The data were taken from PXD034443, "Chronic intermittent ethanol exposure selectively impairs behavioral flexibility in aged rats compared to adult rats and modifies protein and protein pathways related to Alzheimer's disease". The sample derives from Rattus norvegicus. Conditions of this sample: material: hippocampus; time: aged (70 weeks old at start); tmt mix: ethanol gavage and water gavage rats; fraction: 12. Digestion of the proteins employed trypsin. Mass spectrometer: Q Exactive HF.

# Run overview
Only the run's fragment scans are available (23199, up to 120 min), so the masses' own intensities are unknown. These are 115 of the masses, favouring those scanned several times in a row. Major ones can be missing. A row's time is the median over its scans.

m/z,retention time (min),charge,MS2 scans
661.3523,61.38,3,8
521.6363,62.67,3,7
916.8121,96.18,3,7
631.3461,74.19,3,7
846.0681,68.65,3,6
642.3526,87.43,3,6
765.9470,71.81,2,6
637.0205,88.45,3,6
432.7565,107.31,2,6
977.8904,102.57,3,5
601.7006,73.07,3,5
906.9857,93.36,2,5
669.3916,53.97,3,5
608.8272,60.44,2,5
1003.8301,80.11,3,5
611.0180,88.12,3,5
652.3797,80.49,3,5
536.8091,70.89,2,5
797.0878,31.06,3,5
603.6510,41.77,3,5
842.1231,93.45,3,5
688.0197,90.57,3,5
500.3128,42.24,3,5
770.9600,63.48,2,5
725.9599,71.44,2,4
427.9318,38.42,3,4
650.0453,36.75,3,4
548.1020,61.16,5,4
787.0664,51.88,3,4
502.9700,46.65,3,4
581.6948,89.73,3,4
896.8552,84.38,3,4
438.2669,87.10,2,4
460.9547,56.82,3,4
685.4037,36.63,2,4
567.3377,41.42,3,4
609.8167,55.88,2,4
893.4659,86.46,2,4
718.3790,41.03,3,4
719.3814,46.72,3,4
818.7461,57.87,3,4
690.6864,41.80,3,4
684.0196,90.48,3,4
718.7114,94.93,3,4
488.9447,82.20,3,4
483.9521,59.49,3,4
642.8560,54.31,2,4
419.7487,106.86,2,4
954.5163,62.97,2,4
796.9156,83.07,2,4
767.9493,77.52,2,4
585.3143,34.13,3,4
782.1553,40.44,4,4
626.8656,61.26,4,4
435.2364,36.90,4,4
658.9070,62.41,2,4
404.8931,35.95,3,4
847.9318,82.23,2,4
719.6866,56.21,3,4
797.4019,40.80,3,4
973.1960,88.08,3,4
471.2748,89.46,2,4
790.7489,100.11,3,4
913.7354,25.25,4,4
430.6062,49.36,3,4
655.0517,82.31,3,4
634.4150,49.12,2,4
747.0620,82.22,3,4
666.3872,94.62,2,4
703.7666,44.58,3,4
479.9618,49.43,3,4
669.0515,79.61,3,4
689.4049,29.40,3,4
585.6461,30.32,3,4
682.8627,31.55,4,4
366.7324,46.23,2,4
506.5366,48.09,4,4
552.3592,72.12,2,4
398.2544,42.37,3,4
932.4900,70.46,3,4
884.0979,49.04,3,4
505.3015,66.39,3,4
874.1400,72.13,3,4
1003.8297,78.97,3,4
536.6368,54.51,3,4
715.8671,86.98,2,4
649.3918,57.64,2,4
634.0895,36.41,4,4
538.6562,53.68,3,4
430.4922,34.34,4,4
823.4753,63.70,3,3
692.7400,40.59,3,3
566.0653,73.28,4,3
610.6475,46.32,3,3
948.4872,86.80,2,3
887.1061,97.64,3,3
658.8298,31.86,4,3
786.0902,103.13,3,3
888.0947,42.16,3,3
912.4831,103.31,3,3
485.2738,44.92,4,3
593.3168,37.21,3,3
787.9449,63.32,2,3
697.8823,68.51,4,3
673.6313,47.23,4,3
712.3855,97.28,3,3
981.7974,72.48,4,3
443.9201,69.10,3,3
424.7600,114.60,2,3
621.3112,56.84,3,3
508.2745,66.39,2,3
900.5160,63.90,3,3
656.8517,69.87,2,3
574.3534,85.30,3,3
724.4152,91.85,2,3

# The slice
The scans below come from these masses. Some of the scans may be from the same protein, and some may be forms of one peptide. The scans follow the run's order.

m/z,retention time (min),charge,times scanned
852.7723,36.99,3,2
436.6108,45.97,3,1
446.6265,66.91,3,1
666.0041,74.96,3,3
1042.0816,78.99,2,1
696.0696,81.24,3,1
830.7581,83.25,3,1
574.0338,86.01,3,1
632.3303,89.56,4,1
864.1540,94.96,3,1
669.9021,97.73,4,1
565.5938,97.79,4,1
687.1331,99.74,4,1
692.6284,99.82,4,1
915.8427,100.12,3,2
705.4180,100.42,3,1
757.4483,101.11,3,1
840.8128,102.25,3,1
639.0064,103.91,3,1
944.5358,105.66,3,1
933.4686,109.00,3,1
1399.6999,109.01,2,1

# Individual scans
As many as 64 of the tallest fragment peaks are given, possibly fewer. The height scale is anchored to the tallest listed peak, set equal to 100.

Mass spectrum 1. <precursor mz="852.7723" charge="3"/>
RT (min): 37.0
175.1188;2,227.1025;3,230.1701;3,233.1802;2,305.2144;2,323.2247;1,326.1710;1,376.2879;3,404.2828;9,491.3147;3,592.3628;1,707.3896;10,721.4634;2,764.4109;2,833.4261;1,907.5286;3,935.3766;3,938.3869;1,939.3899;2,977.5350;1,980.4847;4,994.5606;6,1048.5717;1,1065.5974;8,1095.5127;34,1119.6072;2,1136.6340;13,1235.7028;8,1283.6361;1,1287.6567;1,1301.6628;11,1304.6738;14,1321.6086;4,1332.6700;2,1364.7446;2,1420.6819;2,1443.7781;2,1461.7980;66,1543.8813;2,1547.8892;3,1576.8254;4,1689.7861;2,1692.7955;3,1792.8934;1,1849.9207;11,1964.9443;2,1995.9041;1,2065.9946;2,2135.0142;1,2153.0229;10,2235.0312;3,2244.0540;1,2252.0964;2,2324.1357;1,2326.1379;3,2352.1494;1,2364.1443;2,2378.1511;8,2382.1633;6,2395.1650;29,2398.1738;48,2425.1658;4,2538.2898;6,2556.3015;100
Ion assignments: y1 (175.1188) | y3 (721.4634) | y5 (907.5286) | y6 (994.5606) | y7 (1065.5974) | y8 (1136.6340) | y9 (1235.7028) | y10 (1364.7446) | y11 (1461.7980) | y12 (1576.8254) | y14 (1792.8934) | y15 (1849.9207) | y16 (1964.9443) | y17 (2065.9946) | y18 (2153.0229) | b1 (404.2828) | b2 (491.3147) | b3 (592.3628) | b4 (707.3896) | b5 (764.4109) | b7 (980.4847) | b8 (1095.5127) | b10 (1321.6086) | b11 (1420.6819) | y6-NH3 (977.5350) | y7-NH3 (1048.5717) | y8-NH3 (1119.6072) | y11-H2O (1443.7781) | y18-H2O (2135.0142) | b6-H2O (833.4261) | b15-NH3 (1689.7861) | a1 (376.2879) | parent (2556.3015) | int(PE) (227.1025) | int(PEV) (326.1710) | cleaved tag (305.2144)
Possible peptides:
#1 [+304.2071]-VSTN[+0.9840]GSEDPEVAASGENK[+304.2071]R (0.99)
From: E3 ubiquitin-protein ligase (Itch, A0A0G2K9T1)

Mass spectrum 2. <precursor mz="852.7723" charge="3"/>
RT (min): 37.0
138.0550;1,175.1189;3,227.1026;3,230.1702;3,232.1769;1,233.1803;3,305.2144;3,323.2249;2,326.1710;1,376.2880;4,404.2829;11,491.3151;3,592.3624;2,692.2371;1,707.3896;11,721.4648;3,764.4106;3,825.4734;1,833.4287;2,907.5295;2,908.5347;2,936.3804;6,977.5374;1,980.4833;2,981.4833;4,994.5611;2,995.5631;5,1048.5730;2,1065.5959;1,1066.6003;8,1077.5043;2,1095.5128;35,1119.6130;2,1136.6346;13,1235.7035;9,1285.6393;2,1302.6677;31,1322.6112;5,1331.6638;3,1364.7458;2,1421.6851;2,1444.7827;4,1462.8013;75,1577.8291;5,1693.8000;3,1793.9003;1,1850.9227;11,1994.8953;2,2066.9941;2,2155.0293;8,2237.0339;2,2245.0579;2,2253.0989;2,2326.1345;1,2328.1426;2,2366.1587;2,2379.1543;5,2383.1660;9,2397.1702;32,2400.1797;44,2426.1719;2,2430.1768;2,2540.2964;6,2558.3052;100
The same precursor as scan 1 and at about the same time. Shared peaks include scan 1's y1, y3, y5, y6, y7, y8, y9 and y10.
Ion assignments: y1 (175.1189) | y3 (721.4648) | y5 (907.5295) | y6 (994.5611) | y7 (1065.5959) | y8 (1136.6346) | y9 (1235.7035) | y10 (1364.7458) | b1 (404.2829) | b2 (491.3151) | b3 (592.3624) | b4 (707.3896) | b5 (764.4106) | b7 (980.4833) | b8 (1095.5128) | y6-NH3 (977.5374) | y7-NH3 (1048.5730) | y8-NH3 (1119.6130) | y11-NH3 (1444.7827) | b6-H2O (833.4287) | b8-H2O (1077.5043) | a1 (376.2880) | int(PEV) (326.1710) | cleaved tag (305.2144)
Possible peptides:
#1 [+304.2071]-VSTN[+0.9840]GSEDPEVAASGENK[+304.2071]R (0.99)
From: E3 ubiquitin-protein ligase (Itch, A0A0G2K9T1)

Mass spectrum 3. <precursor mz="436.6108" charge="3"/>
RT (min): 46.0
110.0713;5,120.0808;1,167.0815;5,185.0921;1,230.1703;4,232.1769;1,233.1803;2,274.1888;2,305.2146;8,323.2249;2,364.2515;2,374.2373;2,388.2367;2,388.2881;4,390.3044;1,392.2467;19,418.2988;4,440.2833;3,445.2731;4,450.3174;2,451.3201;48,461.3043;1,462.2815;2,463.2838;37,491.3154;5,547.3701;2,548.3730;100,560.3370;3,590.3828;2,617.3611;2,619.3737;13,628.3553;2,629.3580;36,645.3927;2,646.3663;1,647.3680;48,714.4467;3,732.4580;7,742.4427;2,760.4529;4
Ion assignments: y1 (451.3201) | y2 (548.3730) | b1 (392.2467) | b2 (463.2838) | b3 (560.3370) | b4 (647.3680) | b5 (760.4529) | b2-H2O (445.2731) | b4-H2O (629.3580) | b5-H2O (742.4427) | a1 (364.2515) | a4 (619.3737) | a5 (732.4580) | int(PS-H2O) (167.0815) | int(PS) (185.0921) | cleaved tag (305.2146)
Possible peptides:
#1 [+304.2071]-SAPSIPK[+304.2071] (0.99)
From: Malate dehydrogenase, cytoplasmic (Mdh1, O88989)

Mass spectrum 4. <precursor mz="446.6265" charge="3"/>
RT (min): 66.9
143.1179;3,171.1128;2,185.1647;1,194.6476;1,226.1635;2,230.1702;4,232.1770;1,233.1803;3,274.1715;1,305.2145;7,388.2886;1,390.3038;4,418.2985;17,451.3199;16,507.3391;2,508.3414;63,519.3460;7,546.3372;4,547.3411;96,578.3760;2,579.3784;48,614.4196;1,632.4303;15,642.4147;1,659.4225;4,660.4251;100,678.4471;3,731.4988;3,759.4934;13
Ion assignments: y1 (451.3199) | y1 2+ (226.1635) | y2 (508.3414) | y3 (579.3784) | y4 (678.4471) | b1 (418.2985) | b2 (547.3411) | b3 (660.4251) | b4 (759.4934) | b3-H2O (642.4147) | a1 (390.3038) | a2 (519.3460) | a3 (632.4303) | a4 (731.4988) | int(VA-CO) (143.1179) | int(VA) (171.1128) | cleaved tag (305.2145)
Possible peptides:
#1 [+304.2071]-LELVAGK[+304.2071] (0.99)
From: RCG33529, isoform CRA_c (rCG_33529, A6HIL3)

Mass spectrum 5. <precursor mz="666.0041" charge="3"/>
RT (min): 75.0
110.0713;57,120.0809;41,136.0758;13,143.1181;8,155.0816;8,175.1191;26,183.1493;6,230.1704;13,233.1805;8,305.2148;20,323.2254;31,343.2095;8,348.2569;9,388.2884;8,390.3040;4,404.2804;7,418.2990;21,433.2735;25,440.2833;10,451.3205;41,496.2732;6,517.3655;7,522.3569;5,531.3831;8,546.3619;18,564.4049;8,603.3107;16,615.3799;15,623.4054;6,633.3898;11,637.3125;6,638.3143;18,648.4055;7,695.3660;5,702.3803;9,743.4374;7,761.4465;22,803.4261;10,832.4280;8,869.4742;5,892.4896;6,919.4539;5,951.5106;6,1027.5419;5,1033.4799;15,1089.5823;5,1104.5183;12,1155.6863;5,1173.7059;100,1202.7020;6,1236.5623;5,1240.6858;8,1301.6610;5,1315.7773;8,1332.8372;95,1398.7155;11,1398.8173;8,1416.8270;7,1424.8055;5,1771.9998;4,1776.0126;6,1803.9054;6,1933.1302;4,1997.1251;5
Ion assignments: y1 (175.1191) | y5 (603.3107) | y6 (702.3803) | y7 (803.4261) | y9 (1033.4799) | y10 (1104.5183) | b1 (433.2735) | b2 (546.3619) | b3 (633.3898) | b4 (761.4465) | b5 (892.4896) | b3-H2O (615.3799) | b4-H2O (743.4374) | cleaved tag (305.2148)
Possible peptides:
#1 [+304.2071]-QISQMADDTVAELDR (0.99)
From: Ribosome-recycling factor, mitochondrial (Mrrf, Q5RKI9)

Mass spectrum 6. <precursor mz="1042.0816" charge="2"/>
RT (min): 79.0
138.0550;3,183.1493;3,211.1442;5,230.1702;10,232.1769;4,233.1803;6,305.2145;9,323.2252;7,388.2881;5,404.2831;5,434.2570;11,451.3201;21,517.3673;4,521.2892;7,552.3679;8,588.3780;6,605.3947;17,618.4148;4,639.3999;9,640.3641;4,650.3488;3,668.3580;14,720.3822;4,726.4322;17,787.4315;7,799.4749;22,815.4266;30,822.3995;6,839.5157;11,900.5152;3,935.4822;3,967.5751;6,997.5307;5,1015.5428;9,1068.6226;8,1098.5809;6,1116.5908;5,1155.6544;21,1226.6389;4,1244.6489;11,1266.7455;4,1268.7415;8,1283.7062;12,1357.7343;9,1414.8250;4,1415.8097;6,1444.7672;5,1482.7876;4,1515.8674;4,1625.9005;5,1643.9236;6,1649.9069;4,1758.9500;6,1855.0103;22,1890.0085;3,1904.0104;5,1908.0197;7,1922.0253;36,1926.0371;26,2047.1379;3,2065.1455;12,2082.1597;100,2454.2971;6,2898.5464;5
Ion assignments: y1 (451.3201) | y2 (552.3679) | y3 (639.3999) | y4 (726.4322) | y5 (839.5157) | y6 (967.5751) | y7 (1068.6226) | y8 (1155.6544) | y9 (1268.7415) | y10 (1415.8097) | y12 (1649.9069) | b1 (434.2570) | b2 (521.2892) | b3 (668.3580) | b4 (815.4266) | b6 (1015.5428) | b7 (1116.5908) | b8 (1244.6489) | b9 (1357.7343) | b10 (1444.7672) | b3-H2O (650.3488) | b6-H2O (997.5307) | b7-H2O (1098.5809) | b8-H2O (1226.6389) | a3 (640.3641) | a4 (787.4315) | cleaved tag (305.2145)
Possible peptides:
#1 [+304.2071]-ESFFISTQLSSTK[+304.2071] (0.99)
From: Dedicator of cyto-kinesis 3 (Dock3, F1M4N6)

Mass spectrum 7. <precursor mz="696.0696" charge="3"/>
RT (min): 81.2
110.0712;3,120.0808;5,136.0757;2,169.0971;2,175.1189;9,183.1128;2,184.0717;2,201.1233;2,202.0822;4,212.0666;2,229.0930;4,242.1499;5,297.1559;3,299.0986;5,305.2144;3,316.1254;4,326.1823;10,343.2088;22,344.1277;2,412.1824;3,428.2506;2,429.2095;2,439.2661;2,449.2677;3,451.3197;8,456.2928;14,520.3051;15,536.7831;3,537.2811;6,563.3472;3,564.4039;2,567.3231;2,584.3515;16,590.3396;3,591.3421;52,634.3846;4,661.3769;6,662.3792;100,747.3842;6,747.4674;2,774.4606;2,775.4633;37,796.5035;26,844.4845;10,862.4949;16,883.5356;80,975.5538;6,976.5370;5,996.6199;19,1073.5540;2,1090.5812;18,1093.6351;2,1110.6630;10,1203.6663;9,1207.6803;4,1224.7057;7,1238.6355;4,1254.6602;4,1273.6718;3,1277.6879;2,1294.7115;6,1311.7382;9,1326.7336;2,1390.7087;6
Ion assignments: y1 (175.1189) | y3 (343.2088) | y4 (456.2928) | y5 (584.3515) | y7 (796.5035) | y8 (883.5356) | y9 (996.6199) | y10 (1110.6630) | y11 (1224.7057) | y12 (1311.7382) | b2 (449.2677) | b3 (520.3051) | b4 (591.3421) | b5 (662.3792) | b6 (775.4633) | b7 (862.4949) | b8 (976.5370) | b9 (1090.5812) | b10 (1203.6663) | y3-NH3 (326.1823) | y4-NH3 (439.2661) | y5-NH3 (567.3231) | y10-NH3 (1093.6351) | y11-NH3 (1207.6803) | y12-NH3 (1294.7115) | b7-H2O (844.4845) | b9-NH3 (1073.5540) | b11-NH3 (1273.6718) | a4 (563.3472) | a5 (634.3846) | a6 (747.4674) | int(PA) (169.0971) | int(LS-H2O) (183.1128) | int(SN-H2O) (184.0717) | int(LS) (201.1233) | int(SN) (202.0822) | int(NN) (229.0930) | int(LQ) (242.1499) | int(SNN) (316.1254) | int(SVLQ) (428.2506) | int(LSNN) (429.2095) | cleaved tag (305.2144)
Possible peptides:
#1 [+304.2071]-GSAAALSNNLSVLQLPAR (0.99)
From: WD repeat domain 54 (Wdr54, D3ZX63)

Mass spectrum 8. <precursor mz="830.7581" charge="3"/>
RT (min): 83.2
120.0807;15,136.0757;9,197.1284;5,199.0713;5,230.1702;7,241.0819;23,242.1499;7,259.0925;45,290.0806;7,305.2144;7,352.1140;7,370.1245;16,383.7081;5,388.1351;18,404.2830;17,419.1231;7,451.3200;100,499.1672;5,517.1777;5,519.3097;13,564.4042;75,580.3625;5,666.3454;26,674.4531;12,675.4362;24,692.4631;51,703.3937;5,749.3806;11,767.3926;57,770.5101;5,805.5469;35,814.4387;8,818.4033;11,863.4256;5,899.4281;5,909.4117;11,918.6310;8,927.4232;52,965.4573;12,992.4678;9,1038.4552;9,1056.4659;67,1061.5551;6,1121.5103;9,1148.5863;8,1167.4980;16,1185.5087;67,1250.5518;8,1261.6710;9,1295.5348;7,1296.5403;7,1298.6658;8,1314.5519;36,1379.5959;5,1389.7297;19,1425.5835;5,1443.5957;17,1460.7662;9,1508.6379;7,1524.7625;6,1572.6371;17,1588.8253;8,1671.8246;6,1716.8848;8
Ion assignments: y1 (451.3200) | y2 (564.4042) | y3 (692.4631) | y4 (805.5469) | y5 (918.6310) | b1 (404.2830) | b2 (519.3097) | b3 (666.3454) | b4 (767.3926) | b5 (927.4232) | b6 (1056.4659) | b7 (1185.5087) | b8 (1314.5519) | b9 (1443.5957) | b10 (1572.6371) | y3-H2O (674.4531) | y3-NH3 (675.4362) | b4-CH4SO (703.3937) | b4-H2O (749.3806) | b5-CH4SO (863.4256) | b5-H2O (909.4117) | b6-CH4SO (992.4678) | b6-H2O (1038.4552) | b7-CH4SO (1121.5103) | b7-H2O (1167.4980) | b8-CH4SO (1250.5518) | b8-H2O (1296.5403) | b9-CH4SO (1379.5959) | b9-H2O (1425.5835) | b10-CH4SO (1508.6379) | a5 (899.4281) | int(EE-H2O) (241.0819) | int(LQ) (242.1499) | int(EE) (259.0925) | int(C[+57.0215]E) (290.0806) | int(EEE-H2O) (370.1245) | int(EEE) (388.1351) | int(C[+57.0215]EE) (419.1231) | int(EEEE) (517.1777) | cleaved tag (305.2144)
Possible peptides:
#1 [+304.2071]-VDM[+15.9949]TC[+57.0215]EEEEELLQLK[+304.2071] (0.99)
From: Peptidyl-prolyl cis-trans isomerase FKBP8 (Fkbp8, Q3B7U9)

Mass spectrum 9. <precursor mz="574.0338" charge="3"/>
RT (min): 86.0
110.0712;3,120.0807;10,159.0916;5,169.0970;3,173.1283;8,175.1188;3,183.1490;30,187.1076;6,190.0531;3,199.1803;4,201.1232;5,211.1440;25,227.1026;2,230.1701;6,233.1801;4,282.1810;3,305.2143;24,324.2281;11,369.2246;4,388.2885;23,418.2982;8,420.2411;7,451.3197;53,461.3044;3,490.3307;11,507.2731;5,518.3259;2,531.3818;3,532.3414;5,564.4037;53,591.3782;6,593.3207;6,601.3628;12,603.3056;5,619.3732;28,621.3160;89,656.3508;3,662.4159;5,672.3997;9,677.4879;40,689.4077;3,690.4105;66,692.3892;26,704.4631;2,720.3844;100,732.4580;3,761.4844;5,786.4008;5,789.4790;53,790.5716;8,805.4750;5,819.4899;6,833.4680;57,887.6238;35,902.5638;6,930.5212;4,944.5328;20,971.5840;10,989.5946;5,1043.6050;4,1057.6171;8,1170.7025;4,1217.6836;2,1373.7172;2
Ion assignments: y1 (451.3197) | y2 (564.4037) | y3 (677.4879) | y4 (790.5716) | y5 (887.6238) | b1 (420.2411) | b2 (507.2731) | b3 (621.3160) | b4 (720.3844) | b5 (833.4680) | b6 (930.5212) | b7 (1043.6050) | b3-H2O (603.3056) | a3 (593.3207) | a4 (692.3892) | a5 (805.4750) | int(LP-CO) (183.1490) | int(LP) (211.1440) | int(LPI) (324.2281) | cleaved tag (305.2143)
Possible peptides:
#1 [+304.2071]-DSNVLPIIIK[+304.2071] (0.99)
From: Translation initiation factor IF-2, mitochondrial (Mtif2, A0ABZ3NN93)

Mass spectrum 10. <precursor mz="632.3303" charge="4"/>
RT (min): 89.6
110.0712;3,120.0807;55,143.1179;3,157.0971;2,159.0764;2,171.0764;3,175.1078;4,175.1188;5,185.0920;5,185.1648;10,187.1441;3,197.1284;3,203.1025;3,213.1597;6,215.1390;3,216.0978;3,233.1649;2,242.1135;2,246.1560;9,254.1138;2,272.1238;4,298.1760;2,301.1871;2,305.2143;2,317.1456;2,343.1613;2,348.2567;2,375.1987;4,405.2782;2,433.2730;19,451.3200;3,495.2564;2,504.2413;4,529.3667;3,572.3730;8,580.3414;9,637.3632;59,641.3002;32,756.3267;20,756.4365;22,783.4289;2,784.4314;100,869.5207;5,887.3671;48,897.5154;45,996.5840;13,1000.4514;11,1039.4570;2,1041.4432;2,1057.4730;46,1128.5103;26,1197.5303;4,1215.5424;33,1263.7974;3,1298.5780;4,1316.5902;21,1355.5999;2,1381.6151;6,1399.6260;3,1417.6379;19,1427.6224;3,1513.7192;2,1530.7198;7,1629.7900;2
Ion assignments: y1 (175.1188) | y2 (246.1560) | y3 (375.1987) | y4 (504.2413) | y5 (641.3002) | y6 (756.3267) | y7 (887.3671) | y8 (1000.4514) | y9 (1057.4730) | y10 (1128.5103) | y11 (1215.5424) | y12 (1316.5902) | y13 (1417.6379) | y14 (1530.7198) | y15 (1629.7900) | b1 (433.2730) | b2 (580.3414) | b3 (637.3632) | b4 (784.4314) | b5 (897.5154) | b6 (996.5840) | y9-H2O (1039.4570) | y11-H2O (1197.5303) | y12-H2O (1298.5780) | y13-H2O (1399.6260) | a1 (405.2782) | a4 (756.4365) | a5 (869.5207) | int(SA) (159.0764) | int(TT-CO) (175.1078) | int(TT-H2O) (185.0920) | int(IV-CO) (185.1648) | int(LT-CO) (187.1441) | int(LT-H2O) (197.1284) | int(TT) (203.1025) | int(IV) (213.1597) | int(LT) (215.1390) | int(SAG) (216.0978) | int(TSAG) (317.1456) | immonium H (110.0712) | immonium F (120.0807) | cleaved tag (305.2143)
Possible peptides:
#1 [+304.2071]-QFGFIVLTTSAGIMDHEEAR (0.99)
From: Small ribosomal subunit protein uS8 (Rps15a, P62246)

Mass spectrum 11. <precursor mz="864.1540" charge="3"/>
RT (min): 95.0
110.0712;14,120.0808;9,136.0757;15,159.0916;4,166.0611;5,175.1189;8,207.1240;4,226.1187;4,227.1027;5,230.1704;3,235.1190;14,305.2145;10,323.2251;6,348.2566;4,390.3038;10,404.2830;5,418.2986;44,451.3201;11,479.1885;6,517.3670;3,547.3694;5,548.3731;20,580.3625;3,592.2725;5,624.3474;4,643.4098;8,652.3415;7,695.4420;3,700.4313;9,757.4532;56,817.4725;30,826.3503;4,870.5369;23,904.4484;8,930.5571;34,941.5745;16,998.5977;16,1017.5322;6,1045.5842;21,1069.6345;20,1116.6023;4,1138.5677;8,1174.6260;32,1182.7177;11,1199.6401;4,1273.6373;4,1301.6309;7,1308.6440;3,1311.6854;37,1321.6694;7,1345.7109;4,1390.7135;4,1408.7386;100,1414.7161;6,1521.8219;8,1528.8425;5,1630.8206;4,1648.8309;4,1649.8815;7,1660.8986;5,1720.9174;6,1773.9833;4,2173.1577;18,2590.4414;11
Ion assignments: y1 (175.1189) | y6 (817.4725) | y7 (930.5571) | y8 (1045.5842) | y9 (1174.6260) | y10 (1311.6854) | y11 (1408.7386) | y12 (1521.8219) | y14 (1649.8815) | y15 (1720.9174) | y20 (2173.1577) | b1 (418.2986) | b3 (643.4098) | b4 (700.4313) | b5 (757.4532) | b6 (870.5369) | b7 (941.5745) | b8 (998.5977) | b9 (1069.6345) | b10 (1182.7177) | b14 (1660.8986) | b15 (1773.9833) | b13-NH3 (1528.8425) | a1 (390.3038) | parent (2590.4414) | int(PH-CO) (207.1240) | int(PQ) (226.1187) | int(PH) (235.1190) | int(PHED) (479.1885) | int(PHEDL) (592.2725) | immonium H (110.0712) | immonium F (120.0808) | immonium W (159.0916) | cleaved tag (305.2145)
Possible peptides:
#1 [+304.2071]-IPQGGLAGALPHEDLPFWLVR (0.99)
From: Lipase maturation factor 2 (Lmf2, A1L1J9)

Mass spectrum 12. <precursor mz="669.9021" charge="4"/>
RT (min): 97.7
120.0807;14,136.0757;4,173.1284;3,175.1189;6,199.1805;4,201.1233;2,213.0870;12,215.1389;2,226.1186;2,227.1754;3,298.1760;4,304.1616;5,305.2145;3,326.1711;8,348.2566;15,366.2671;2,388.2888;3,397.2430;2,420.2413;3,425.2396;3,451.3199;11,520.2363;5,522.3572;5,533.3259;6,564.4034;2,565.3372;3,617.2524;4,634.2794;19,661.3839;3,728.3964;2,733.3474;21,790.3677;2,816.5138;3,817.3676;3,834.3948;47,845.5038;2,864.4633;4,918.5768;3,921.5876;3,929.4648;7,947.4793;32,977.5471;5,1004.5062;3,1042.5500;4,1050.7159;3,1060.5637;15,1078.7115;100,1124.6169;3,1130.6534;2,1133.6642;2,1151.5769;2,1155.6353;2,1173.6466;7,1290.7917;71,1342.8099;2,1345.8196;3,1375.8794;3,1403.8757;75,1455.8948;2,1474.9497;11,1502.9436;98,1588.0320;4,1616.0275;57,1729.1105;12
Ion assignments: y1 (175.1189) | y2 (304.1616) | y4 (520.2363) | y5 (634.2794) | y6 (733.3474) | y7 (834.3948) | y8 (947.4793) | y9 (1060.5637) | y10 (1173.6466) | b1 (420.2413) | b2 (533.3259) | b4 (1078.7115) | b6 (1290.7917) | b7 (1403.8757) | b8 (1502.9436) | b9 (1616.0275) | b10 (1729.1105) | y5-NH3 (617.2524) | y7-NH3 (817.3676) | y8-H2O (929.4648) | y9-H2O (1042.5500) | y10-H2O (1155.6353) | a4 (1050.7159) | a7 (1375.8794) | a8 (1474.9497) | a9 (1588.0320) | int(TV-CO) (173.1284) | int(LL-CO) (199.1805) | int(TV) (201.1233) | int(PD) (213.0870) | int(LT) (215.1389) | int(LL) (227.1754) | int(PDL) (326.1711) | int(PDLV) (425.2396) | cleaved tag (305.2145)
Possible peptides:
#1 [+304.2071]-DLLK[+304.2071]PDLVLLLTVNSEER via the M+1 peak (0.99)
From: UMP-CMP kinase 2, mitochondrial (Cmpk2, D3ZC63)

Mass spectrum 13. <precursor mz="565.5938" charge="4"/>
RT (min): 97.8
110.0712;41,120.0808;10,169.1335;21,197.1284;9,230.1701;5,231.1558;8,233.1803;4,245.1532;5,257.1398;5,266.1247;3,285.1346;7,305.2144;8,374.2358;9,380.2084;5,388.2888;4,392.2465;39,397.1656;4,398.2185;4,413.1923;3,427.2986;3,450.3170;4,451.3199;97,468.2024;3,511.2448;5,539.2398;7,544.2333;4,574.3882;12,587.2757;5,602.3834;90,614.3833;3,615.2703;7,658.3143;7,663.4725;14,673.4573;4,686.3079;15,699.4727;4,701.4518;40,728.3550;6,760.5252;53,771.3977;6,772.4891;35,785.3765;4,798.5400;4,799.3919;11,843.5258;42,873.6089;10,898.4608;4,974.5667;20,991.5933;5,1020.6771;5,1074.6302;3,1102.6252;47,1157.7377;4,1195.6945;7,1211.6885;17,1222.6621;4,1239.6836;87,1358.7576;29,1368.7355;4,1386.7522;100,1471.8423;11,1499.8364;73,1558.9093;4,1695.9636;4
Ion assignments: y1 (451.3199) | y3 (663.4725) | y4 (760.5252) | y5 (873.6089) | y6 (1020.6771) | y7 (1157.7377) | y11 (1558.9093) | b1 (392.2465) | b3 (602.3834) | b4 (701.4518) | b5 (772.4891) | b6 (843.5258) | b7 (974.5667) | b8 (1102.6252) | b9 (1239.6836) | b10 (1386.7522) | b11 (1499.8364) | b13 (1695.9636) | b9-NH3 (1222.6621) | b10-H2O (1368.7355) | a3 (574.3882) | a4 (673.4573) | a8 (1074.6302) | a9 (1211.6885) | a10 (1358.7576) | a11 (1471.8423) | int(PV-CO) (169.1335) | int(PV) (197.1284) | int(HF-CO) (257.1398) | int(QH) (266.1247) | int(HF) (285.1346) | int(MQH) (397.1656) | int(HFL) (398.2185) | int(QHF) (413.1923) | int(AMQH) (468.2024) | int(MQHF) (544.2333) | immonium H (110.0712) | immonium F (120.0808) | cleaved tag (305.2144)
Possible peptides:
#1 [+304.2071]-SPLVAAMQHFLPVLK[+304.2071] (0.99)
From: Importin 7 (Predicted), isoform CRA_c (Ipo7, A6I801)

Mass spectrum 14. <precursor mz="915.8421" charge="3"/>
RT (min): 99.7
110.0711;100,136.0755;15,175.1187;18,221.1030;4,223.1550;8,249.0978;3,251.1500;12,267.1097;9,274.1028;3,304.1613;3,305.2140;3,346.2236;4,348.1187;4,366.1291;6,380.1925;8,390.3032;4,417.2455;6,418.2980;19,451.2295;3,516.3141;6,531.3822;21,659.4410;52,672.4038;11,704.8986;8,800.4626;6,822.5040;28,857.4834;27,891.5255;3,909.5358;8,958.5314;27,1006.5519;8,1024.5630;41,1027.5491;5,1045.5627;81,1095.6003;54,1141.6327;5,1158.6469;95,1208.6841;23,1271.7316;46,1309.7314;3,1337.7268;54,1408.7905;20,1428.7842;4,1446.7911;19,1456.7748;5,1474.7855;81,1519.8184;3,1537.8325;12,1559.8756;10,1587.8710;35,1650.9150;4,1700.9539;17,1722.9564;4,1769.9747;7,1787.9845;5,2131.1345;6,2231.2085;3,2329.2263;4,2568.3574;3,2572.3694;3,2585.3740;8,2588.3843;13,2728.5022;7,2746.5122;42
Ion assignments: y1 (175.1187) | y2 (304.1613) | y3 (417.2455) | y4 (516.3141) | y6 (672.4038) | y7 (800.4626) | y8 (857.4834) | y9 (958.5314) | y10 (1045.5627) | y11 (1158.6469) | y12 (1271.7316) | y13 (1408.7905) | y13 2+ (704.8986) | y14 (1537.8325) | y15 (1650.9150) | b1 (418.2980) | b2 (531.3822) | b3 (659.4410) | b4 (822.5040) | b5 (909.5358) | b6 (1024.5630) | b7 (1095.6003) | b8 (1208.6841) | b9 (1337.7268) | b10 (1474.7855) | b11 (1587.8710) | b12 (1700.9539) | b13 (1787.9845) | b17 (2131.1345) | y10-H2O (1027.5491) | y14-H2O (1519.8184) | b5-H2O (891.5255) | b6-H2O (1006.5519) | b10-H2O (1456.7748) | b13-H2O (1769.9747) | a1 (390.3032) | a9 (1309.7314) | a10 (1446.7911) | a11 (1559.8756) | int(HL-CO) (223.1550) | int(EH-H2O) (249.0978) | int(HL) (251.1500) | int(EH) (267.1097) | int(SDA) (274.1028) | int(YSD-H2O) (348.1187) | int(YSD) (366.1291) | int(LEH) (380.1925) | int(ALEH) (451.2295) | immonium H (110.0711) | immonium Y (136.0755) | cleaved tag (305.2140)
Possible peptides:
#1 [+304.2071]-LLQYSDALEHLLSTGQGVVLER (0.99)
From: NADH dehydrogenase [ubiquinone] 1 alpha subcomplex subunit 10, mitochondrial (Ndufa10, Q561S0)

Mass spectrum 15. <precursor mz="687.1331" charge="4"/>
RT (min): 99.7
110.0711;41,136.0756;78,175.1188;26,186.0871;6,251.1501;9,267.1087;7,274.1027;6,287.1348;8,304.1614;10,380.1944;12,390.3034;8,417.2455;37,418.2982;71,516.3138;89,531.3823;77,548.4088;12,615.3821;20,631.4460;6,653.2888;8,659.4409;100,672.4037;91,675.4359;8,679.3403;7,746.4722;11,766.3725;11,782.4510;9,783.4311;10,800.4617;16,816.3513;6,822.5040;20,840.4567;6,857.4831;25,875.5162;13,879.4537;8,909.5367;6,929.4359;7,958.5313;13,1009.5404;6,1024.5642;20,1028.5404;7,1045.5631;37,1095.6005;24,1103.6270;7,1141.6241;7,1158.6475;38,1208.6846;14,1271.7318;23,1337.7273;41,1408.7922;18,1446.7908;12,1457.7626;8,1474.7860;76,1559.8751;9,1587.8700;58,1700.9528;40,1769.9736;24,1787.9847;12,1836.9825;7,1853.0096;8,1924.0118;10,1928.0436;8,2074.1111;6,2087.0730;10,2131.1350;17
Same neutral mass as scan 14, in a different charge state and at about the same time. Shared peaks include that scan's y6, y7, y8, y9, y10, y11, y12 and y13.
Ion assignments: y1 (175.1188) | y2 (304.1614) | y3 (417.2455) | y4 (516.3138) | y5 (615.3821) | y6 (672.4037) | y7 (800.4617) | y8 (857.4831) | y9 (958.5313) | y10 (1045.5631) | y11 (1158.6475) | y12 (1271.7318) | y13 (1408.7922) | y17 (1836.9825) | y18 (1924.0118) | y19 (2087.0730) | b1 (418.2982) | b2 (531.3823) | b3 (659.4409) | b4 (822.5040) | b5 (909.5367) | b6 (1024.5642) | b7 (1095.6005) | b8 (1208.6846) | b9 (1337.7273) | b10 (1474.7860) | b11 (1587.8700) | b12 (1700.9528) | b13 (1787.9847) | b16 (2074.1111) | b17 (2131.1350) | y2-NH3 (287.1348) | y7-H2O (782.4510) | y7-NH3 (783.4311) | y8-NH3 (840.4567) | y10-NH3 (1028.5404) | y11-NH3 (1141.6241) | b10-NH3 (1457.7626) | b13-H2O (1769.9736) | b15-H2O (1928.0436) | a1 (390.3034) | a3 (631.4460) | a10 (1446.7908) | a11 (1559.8751) | int(GQ) (186.0871) | int(HL) (251.1501) | int(EH) (267.1087) | int(SDA) (274.1027) | int(LEH) (380.1944) | immonium H (110.0711) | immonium Y (136.0756)
Possible peptides:
#1 [+304.2071]-LLQYSDALEHLLSTGQGVVLER (0.99)
From: NADH dehydrogenase [ubiquinone] 1 alpha subcomplex subunit 10, mitochondrial (Ndufa10, Q561S0)

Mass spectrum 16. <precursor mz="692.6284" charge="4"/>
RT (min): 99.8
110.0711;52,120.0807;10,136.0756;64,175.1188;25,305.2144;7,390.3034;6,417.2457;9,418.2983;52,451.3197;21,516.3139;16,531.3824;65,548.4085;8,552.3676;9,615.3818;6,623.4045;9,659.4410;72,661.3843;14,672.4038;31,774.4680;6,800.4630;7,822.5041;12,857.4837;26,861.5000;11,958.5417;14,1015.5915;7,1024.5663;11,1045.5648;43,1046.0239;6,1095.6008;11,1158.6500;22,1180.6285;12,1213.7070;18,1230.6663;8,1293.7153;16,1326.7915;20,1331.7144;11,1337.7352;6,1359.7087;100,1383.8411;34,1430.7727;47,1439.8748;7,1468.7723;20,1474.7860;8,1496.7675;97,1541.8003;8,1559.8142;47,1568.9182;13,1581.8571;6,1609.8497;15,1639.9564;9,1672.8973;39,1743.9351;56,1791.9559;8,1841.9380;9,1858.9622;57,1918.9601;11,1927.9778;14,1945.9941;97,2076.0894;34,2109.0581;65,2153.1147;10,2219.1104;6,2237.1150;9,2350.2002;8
Ion assignments: nothing assigned
Possible peptides: none found

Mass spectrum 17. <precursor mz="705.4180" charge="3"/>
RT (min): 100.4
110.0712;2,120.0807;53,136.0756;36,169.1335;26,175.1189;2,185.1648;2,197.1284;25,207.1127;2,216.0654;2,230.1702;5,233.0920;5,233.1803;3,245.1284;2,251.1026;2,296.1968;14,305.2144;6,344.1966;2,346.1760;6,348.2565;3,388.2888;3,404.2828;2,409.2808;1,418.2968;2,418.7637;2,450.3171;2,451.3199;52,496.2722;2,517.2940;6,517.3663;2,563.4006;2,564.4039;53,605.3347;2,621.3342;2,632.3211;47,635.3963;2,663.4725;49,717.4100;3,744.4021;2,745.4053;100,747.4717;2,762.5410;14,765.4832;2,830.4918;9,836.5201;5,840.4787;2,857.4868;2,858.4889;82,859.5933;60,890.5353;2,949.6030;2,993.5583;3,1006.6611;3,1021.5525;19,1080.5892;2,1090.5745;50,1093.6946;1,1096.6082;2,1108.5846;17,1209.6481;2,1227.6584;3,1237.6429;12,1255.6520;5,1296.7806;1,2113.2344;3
Ion assignments: y1 (451.3199) | y2 (564.4039) | y3 (663.4725) | y4 (762.5410) | y5 (859.5933) | y6 (1006.6611) | y7 (1093.6946) | b2 (517.2940) | b3 (632.3211) | b4 (745.4053) | b5 (858.4889) | b6 (1021.5525) | b7 (1108.5846) | b8 (1255.6520) | b5-H2O (840.4787) | b7-H2O (1090.5745) | b8-H2O (1237.6429) | a4 (717.4100) | a5 (830.4918) | a6 (993.5583) | a7 (1080.5892) | a8 (1227.6584) | int(PV-CO) (169.1335) | int(PV) (197.1284) | int(YS-H2O) (233.0920) | int(FP) (245.1284) | int(YS) (251.1026) | int(PVV) (296.1968) | int(FPV) (344.1966) | int(PVVI) (409.2808) | immonium F (120.0807) | immonium Y (136.0756) | cleaved tag (305.2144)
Possible peptides:
#1 [+304.2071]-PDDLLYSFPVVIK[+304.2071] (0.99)
From: Malate dehydrogenase, cytoplasmic (Mdh1, O88989)

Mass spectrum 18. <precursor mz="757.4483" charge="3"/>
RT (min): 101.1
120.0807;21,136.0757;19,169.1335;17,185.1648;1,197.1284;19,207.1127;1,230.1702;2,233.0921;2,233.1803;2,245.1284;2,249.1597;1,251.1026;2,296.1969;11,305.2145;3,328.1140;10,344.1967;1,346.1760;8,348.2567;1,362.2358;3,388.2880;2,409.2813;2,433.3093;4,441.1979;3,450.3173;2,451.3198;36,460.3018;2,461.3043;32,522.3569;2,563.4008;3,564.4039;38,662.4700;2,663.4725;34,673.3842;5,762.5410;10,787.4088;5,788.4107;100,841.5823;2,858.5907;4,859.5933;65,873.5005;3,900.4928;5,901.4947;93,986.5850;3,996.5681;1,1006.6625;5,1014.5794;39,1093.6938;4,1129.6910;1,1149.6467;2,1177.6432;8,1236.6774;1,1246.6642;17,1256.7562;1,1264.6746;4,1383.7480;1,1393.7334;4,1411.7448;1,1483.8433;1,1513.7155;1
Compared with scan 17, this peptide measures about 156.09 Da heavier. The peaks in common include scan 17's y1, y2, y3, y4, y5, y6 and y7. Shifted by that mass: that scan's b2 to 673.3842 (b4 here), b3 to 788.4107 (b5 here), b4 to 901.4947 (b6 here), b5 to 1014.5794 (b7 here), b6 to 1177.6432 (b8 here).
Ion assignments: y1 (451.3198) | y2 (564.4039) | y3 (663.4725) | y4 (762.5410) | y5 (859.5933) | y6 (1006.6625) | y7 (1093.6938) | y8 (1256.7562) | b1 (362.2358) | b2 (461.3043) | b4 (673.3842) | b5 (788.4107) | b6 (901.4947) | b7 (1014.5794) | b8 (1177.6432) | b9 (1264.6746) | b10 (1411.7448) | b7-H2O (996.5681) | b9-H2O (1246.6642) | b10-H2O (1393.7334) | a2 (433.3093) | a6 (873.5005) | a7 (986.5850) | a8 (1149.6467) | a9 (1236.6774) | a10 (1383.7480) | int(VP-CO) (169.1335) | int(VP) (197.1284) | int(YS-H2O) (233.0921) | int(FP) (245.1284) | int(YS) (251.1026) | int(PVV) (296.1969) | int(PDD) (328.1140) | int(FPV) (344.1967) | int(PVVI) (409.2813) | int(PDDL) (441.1979) | immonium F (120.0807) | immonium Y (136.0757) | cleaved tag (305.2145)
Possible peptides:
#1 [+304.2071]-GVPDDLLYSFPVVIK[+304.2071] (0.99)
From: Malate dehydrogenase, cytoplasmic (Mdh1, O88989)

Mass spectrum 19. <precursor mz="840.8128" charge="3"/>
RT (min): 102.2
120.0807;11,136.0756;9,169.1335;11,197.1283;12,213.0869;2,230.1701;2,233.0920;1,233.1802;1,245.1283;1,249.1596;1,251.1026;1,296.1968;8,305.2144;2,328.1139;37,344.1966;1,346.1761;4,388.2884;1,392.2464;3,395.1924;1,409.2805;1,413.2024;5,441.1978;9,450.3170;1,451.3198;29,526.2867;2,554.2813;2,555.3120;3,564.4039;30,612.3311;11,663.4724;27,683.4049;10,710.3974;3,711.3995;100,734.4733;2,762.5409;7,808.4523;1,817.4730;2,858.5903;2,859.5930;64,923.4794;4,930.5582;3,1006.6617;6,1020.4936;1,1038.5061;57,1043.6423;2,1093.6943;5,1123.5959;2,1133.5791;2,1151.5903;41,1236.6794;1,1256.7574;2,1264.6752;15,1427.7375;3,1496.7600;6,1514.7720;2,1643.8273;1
Compared with scan 18, this peptide measures about 250.09 Da heavier. Shared peaks include that scan's y1, y2, y3, y4, y5, y6, y7 and y8. Shifted by that mass: that scan's b1 to 612.3311 (b3 here), b2 to 711.3995 (b4 here), b4 to 923.4794 (b6 here), b5 to 1038.5061 (b7 here), b6 to 1151.5903 (b8 here).
Ion assignments: y1 (451.3198) | y2 (564.4039) | y3 (663.4724) | y4 (762.5409) | y5 (859.5930) | y6 (1006.6617) | y7 (1093.6943) | y8 (1256.7574) | y16 3+ (710.3974) | b1 (392.2464) | b2 (555.3120) | b3 (612.3311) | b4 (711.3995) | b5 (808.4523) | b6 (923.4794) | b7 (1038.5061) | b8 (1151.5903) | b9 (1264.6752) | b10 (1427.7375) | b11 (1514.7720) | b7-H2O (1020.4936) | b8-H2O (1133.5791) | b11-H2O (1496.7600) | b12-H2O (1643.8273) | a4 (683.4049) | a8 (1123.5959) | a9 (1236.6794) | int(VP-CO) (169.1335) | int(VP) (197.1283) | int(PD) (213.0869) | int(YS-H2O) (233.0920) | int(FP) (245.1283) | int(YS) (251.1026) | int(PVV) (296.1968) | int(PDD) (328.1139) | int(FPV) (344.1966) | int(PVVI) (409.2805) | int(PDDL) (441.1978) | int(PDDLL) (554.2813) | immonium F (120.0807) | immonium Y (136.0756) | cleaved tag (305.2144)
Possible peptides:
#1 [+304.2071]-SYGVPDDLLYSFPVVIK[+304.2071] (0.99)
From: Malate dehydrogenase, cytoplasmic (Mdh1, O88989)

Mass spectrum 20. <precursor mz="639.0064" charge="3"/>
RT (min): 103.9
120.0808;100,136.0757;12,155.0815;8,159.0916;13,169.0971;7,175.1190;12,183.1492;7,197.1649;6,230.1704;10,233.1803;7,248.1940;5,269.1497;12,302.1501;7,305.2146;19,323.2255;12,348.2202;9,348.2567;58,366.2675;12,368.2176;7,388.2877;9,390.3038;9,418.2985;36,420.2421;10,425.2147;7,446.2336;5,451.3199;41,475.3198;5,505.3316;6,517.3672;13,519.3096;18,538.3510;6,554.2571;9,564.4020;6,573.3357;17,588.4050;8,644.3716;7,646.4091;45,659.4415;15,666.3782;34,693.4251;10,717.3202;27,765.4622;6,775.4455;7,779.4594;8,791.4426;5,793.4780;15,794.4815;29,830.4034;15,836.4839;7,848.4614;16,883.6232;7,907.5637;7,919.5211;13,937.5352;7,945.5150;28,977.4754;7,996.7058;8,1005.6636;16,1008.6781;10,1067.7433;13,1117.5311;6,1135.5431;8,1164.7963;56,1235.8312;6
Ion assignments: nothing assigned
Possible peptides: no reliable match

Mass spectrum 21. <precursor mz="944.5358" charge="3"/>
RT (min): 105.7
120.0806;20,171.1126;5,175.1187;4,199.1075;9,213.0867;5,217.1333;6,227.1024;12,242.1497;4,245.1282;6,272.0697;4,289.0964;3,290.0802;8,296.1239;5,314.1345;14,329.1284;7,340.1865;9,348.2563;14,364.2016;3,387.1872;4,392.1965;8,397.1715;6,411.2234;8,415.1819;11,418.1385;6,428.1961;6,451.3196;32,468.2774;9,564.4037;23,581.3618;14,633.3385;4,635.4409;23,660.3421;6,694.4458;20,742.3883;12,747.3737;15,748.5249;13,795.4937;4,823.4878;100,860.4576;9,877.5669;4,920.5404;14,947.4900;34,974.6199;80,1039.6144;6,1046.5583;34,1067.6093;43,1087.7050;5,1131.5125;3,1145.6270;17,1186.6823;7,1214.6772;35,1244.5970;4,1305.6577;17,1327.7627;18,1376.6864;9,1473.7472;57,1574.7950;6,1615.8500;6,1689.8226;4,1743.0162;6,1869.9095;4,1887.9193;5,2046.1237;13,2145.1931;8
Ion assignments: y1 (451.3196) | y2 (564.4037) | y3 (635.4409) | y4 (748.5249) | y5 (877.5669) | y6 (974.6199) | y7 (1087.7050) | b1 (468.2774) | b2 (581.3618) | b3 (694.4458) | b4 (823.4878) | b5 (920.5404) | b6 (1067.6093) | b7 (1214.6772) | b8 (1327.7627) | b10 (1615.8500) | a4 (795.4937) | a6 (1039.6144) | a7 (1186.6823) | int(EP-CO) (199.1075) | int(PF-CO) (217.1333) | int(EP) (227.1024) | int(IQ) (242.1497) | int(PF) (245.1282) | int(C[+57.0215]E-H2O) (272.0697) | int(QC[+57.0215]) (289.0964) | int(C[+57.0215]E) (290.0802) | int(LEP) (340.1865) | int(PFF) (392.1965) | int(PELA) (411.2234) | int(QC[+57.0215]E) (418.1385) | int(PFFIQ) (633.3385) | immonium F (120.0806)
Possible peptides:
#1 [+304.2071]-YILEPFFIQC[+57.0215]EIPELAIK[+304.2071] (0.99)
From: Solute carrier family 7 member 11 (Slc7a11, A0ABK0LY33)

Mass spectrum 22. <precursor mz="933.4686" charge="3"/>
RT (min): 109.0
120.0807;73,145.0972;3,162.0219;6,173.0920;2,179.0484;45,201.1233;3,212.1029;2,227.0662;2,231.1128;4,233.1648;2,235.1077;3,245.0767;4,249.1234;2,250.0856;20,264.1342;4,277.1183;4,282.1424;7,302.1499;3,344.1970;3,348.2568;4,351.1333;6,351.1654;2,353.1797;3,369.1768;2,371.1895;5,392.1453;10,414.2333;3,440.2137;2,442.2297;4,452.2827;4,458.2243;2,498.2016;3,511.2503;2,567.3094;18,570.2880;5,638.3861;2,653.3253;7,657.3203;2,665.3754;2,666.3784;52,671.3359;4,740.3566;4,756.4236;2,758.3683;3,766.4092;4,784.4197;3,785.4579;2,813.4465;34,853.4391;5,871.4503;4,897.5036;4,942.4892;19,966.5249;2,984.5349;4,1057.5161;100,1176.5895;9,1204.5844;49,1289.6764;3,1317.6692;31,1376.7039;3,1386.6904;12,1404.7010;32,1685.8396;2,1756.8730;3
Ion assignments: y1 (179.0484) | y2 (250.0856) | y3 (351.1333) | y4 (498.2016) | b1 (452.2827) | b2 (567.3094) | b3 (666.3784) | b4 (813.4465) | b5 (942.4892) | b6 (1057.5161) | b7 (1204.5844) | b8 (1317.6692) | b9 (1404.7010) | b9-H2O (1386.6904) | b12-H2O (1685.8396) | b13-H2O (1756.8730) | a3 (638.3861) | a7 (1176.5895) | a8 (1289.6764) | a9 (1376.7039) | int(TA-CO) (145.0972) | int(TA) (173.0920) | int(IS) (201.1233) | int(ED-H2O) (227.0662) | int(FT-H2O) (231.1128) | int(ED) (245.0767) | int(FT) (249.1234) | int(FE) (277.1183) | int(PTTA) (371.1895) | int(FED) (392.1453) | int(AQTL) (414.2333) | int(PTTAA) (442.2297) | int(PTTAAQ) (570.2880) | immonium F (120.0807)
Possible peptides:
#1 [+304.2071]-FDVFEDFISPTTAAQTLLFTAC[+57.0215] (0.99)
From: Importin 7 (Predicted), isoform CRA_c (Ipo7, A6I801)

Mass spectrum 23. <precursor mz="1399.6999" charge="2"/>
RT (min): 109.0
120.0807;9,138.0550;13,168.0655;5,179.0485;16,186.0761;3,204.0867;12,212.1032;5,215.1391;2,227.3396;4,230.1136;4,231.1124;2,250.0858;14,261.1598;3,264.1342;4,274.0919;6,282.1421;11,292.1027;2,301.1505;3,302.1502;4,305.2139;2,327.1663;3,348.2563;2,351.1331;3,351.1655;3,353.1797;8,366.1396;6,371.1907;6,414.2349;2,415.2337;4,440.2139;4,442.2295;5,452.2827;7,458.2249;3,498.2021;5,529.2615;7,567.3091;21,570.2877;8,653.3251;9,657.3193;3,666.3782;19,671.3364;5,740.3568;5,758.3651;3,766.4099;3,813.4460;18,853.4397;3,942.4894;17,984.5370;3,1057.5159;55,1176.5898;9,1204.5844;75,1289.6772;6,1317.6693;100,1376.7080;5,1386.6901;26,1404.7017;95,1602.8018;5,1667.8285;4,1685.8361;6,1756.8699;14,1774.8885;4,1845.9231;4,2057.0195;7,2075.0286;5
Same neutral mass as scan 22, at another charge and at about the same time. The peaks in common include that scan's b6, b7, b8, b9, y1, y2, y3 and y4.
Ion assignments: y1 (179.0485) | y2 (250.0858) | y3 (351.1331) | y4 (498.2021) | b1 (452.2827) | b2 (567.3091) | b3 (666.3782) | b4 (813.4460) | b5 (942.4894) | b6 (1057.5159) | b7 (1204.5844) | b8 (1317.6693) | b9 (1404.7017) | b11 (1602.8018) | b13 (1774.8885) | b14 (1845.9231) | b16 (2075.0286) | b9-H2O (1386.6901) | b12-H2O (1685.8361) | b13-H2O (1756.8699) | b16-H2O (2057.0195) | a7 (1176.5898) | a8 (1289.6772) | a9 (1376.7080) | int(QT-H2O) (212.1032) | int(TL) (215.1391) | int(QT) (230.1136) | int(FI) (261.1598) | int(AQT) (301.1505) | int(PTTA) (371.1907) | int(AQTL) (414.2349) | int(PTTAA) (442.2295) | int(PTTAAQ) (570.2877) | immonium F (120.0807) | cleaved tag (305.2139)
Possible peptides:
#1 [+304.2071]-FDVFEDFISPTTAAQTLLFTAC[+57.0215] (0.99)
From: Importin 7 (Predicted), isoform CRA_c (Ipo7, A6I801)

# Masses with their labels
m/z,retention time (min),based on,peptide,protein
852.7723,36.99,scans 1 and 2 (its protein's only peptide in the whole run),[+304.2071]-VSTN[+0.9840]GSEDPEVAASGENK[+304.2071]R,Itch (rests on one peptide)
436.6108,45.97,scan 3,[+304.2071]-SAPSIPK[+304.2071],Mdh1
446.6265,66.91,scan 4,[+304.2071]-LELVAGK[+304.2071],"RCG33529, isoform CRA_c (A6HIL3)"
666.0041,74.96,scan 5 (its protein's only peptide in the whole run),[+304.2071]-QISQMADDTVAELDR,Mrrf (rests on one peptide)
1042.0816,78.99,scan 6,[+304.2071]-ESFFISTQLSSTK[+304.2071],Dock3
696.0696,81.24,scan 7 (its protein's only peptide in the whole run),[+304.2071]-GSAAALSNNLSVLQLPAR,Wdr54 (rests on one peptide)
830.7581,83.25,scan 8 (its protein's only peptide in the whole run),[+304.2071]-VDM[+15.9949]TC[+57.0215]EEEEELLQLK[+304.2071],Fkbp8 (rests on one peptide)
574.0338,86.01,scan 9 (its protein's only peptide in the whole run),[+304.2071]-DSNVLPIIIK[+304.2071],Mtif2 (rests on one peptide)
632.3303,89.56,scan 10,[+304.2071]-QFGFIVLTTSAGIMDHEEAR,Rps15a
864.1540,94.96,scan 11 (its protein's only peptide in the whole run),[+304.2071]-IPQGGLAGALPHEDLPFWLVR,Lmf2 (rests on one peptide)
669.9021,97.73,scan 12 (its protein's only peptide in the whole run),[+304.2071]-DLLK[+304.2071]PDLVLLLTVNSEER via the M+1 peak,Cmpk2 (rests on one peptide)
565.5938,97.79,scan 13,[+304.2071]-SPLVAAMQHFLPVLK[+304.2071],Ipo7
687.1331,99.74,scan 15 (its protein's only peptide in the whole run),[+304.2071]-LLQYSDALEHLLSTGQGVVLER,Ndufa10 (rests on one peptide)
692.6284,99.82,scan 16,unknown,-
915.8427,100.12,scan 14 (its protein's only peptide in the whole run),[+304.2071]-LLQYSDALEHLLSTGQGVVLER,Ndufa10 (rests on one peptide)
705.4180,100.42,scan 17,[+304.2071]-PDDLLYSFPVVIK[+304.2071],Mdh1
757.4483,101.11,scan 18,[+304.2071]-GVPDDLLYSFPVVIK[+304.2071],Mdh1
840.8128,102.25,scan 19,[+304.2071]-SYGVPDDLLYSFPVVIK[+304.2071],Mdh1
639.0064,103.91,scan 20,unknown,-
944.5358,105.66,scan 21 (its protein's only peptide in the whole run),[+304.2071]-YILEPFFIQC[+57.0215]EIPELAIK[+304.2071],Slc7a11 (rests on one peptide)
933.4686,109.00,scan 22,[+304.2071]-FDVFEDFISPTTAAQTLLFTAC[+57.0215],Ipo7
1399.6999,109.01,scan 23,[+304.2071]-FDVFEDFISPTTAAQTLLFTAC[+57.0215],Ipo7

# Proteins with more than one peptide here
- Scans 3, 17, 18 and 19: 4 peptides of Malate dehydrogenase, cytoplasmic (Mdh1, O88989). These scans cover residues 143-149 and 277-293 of its 334 residues.
- Scans 13, 22 and 23: 2 peptides of Importin 7 (Predicted), isoform CRA_c (Ipo7, A6I801). These scans cover residues 168-182 and 380-401 of its 1038 residues.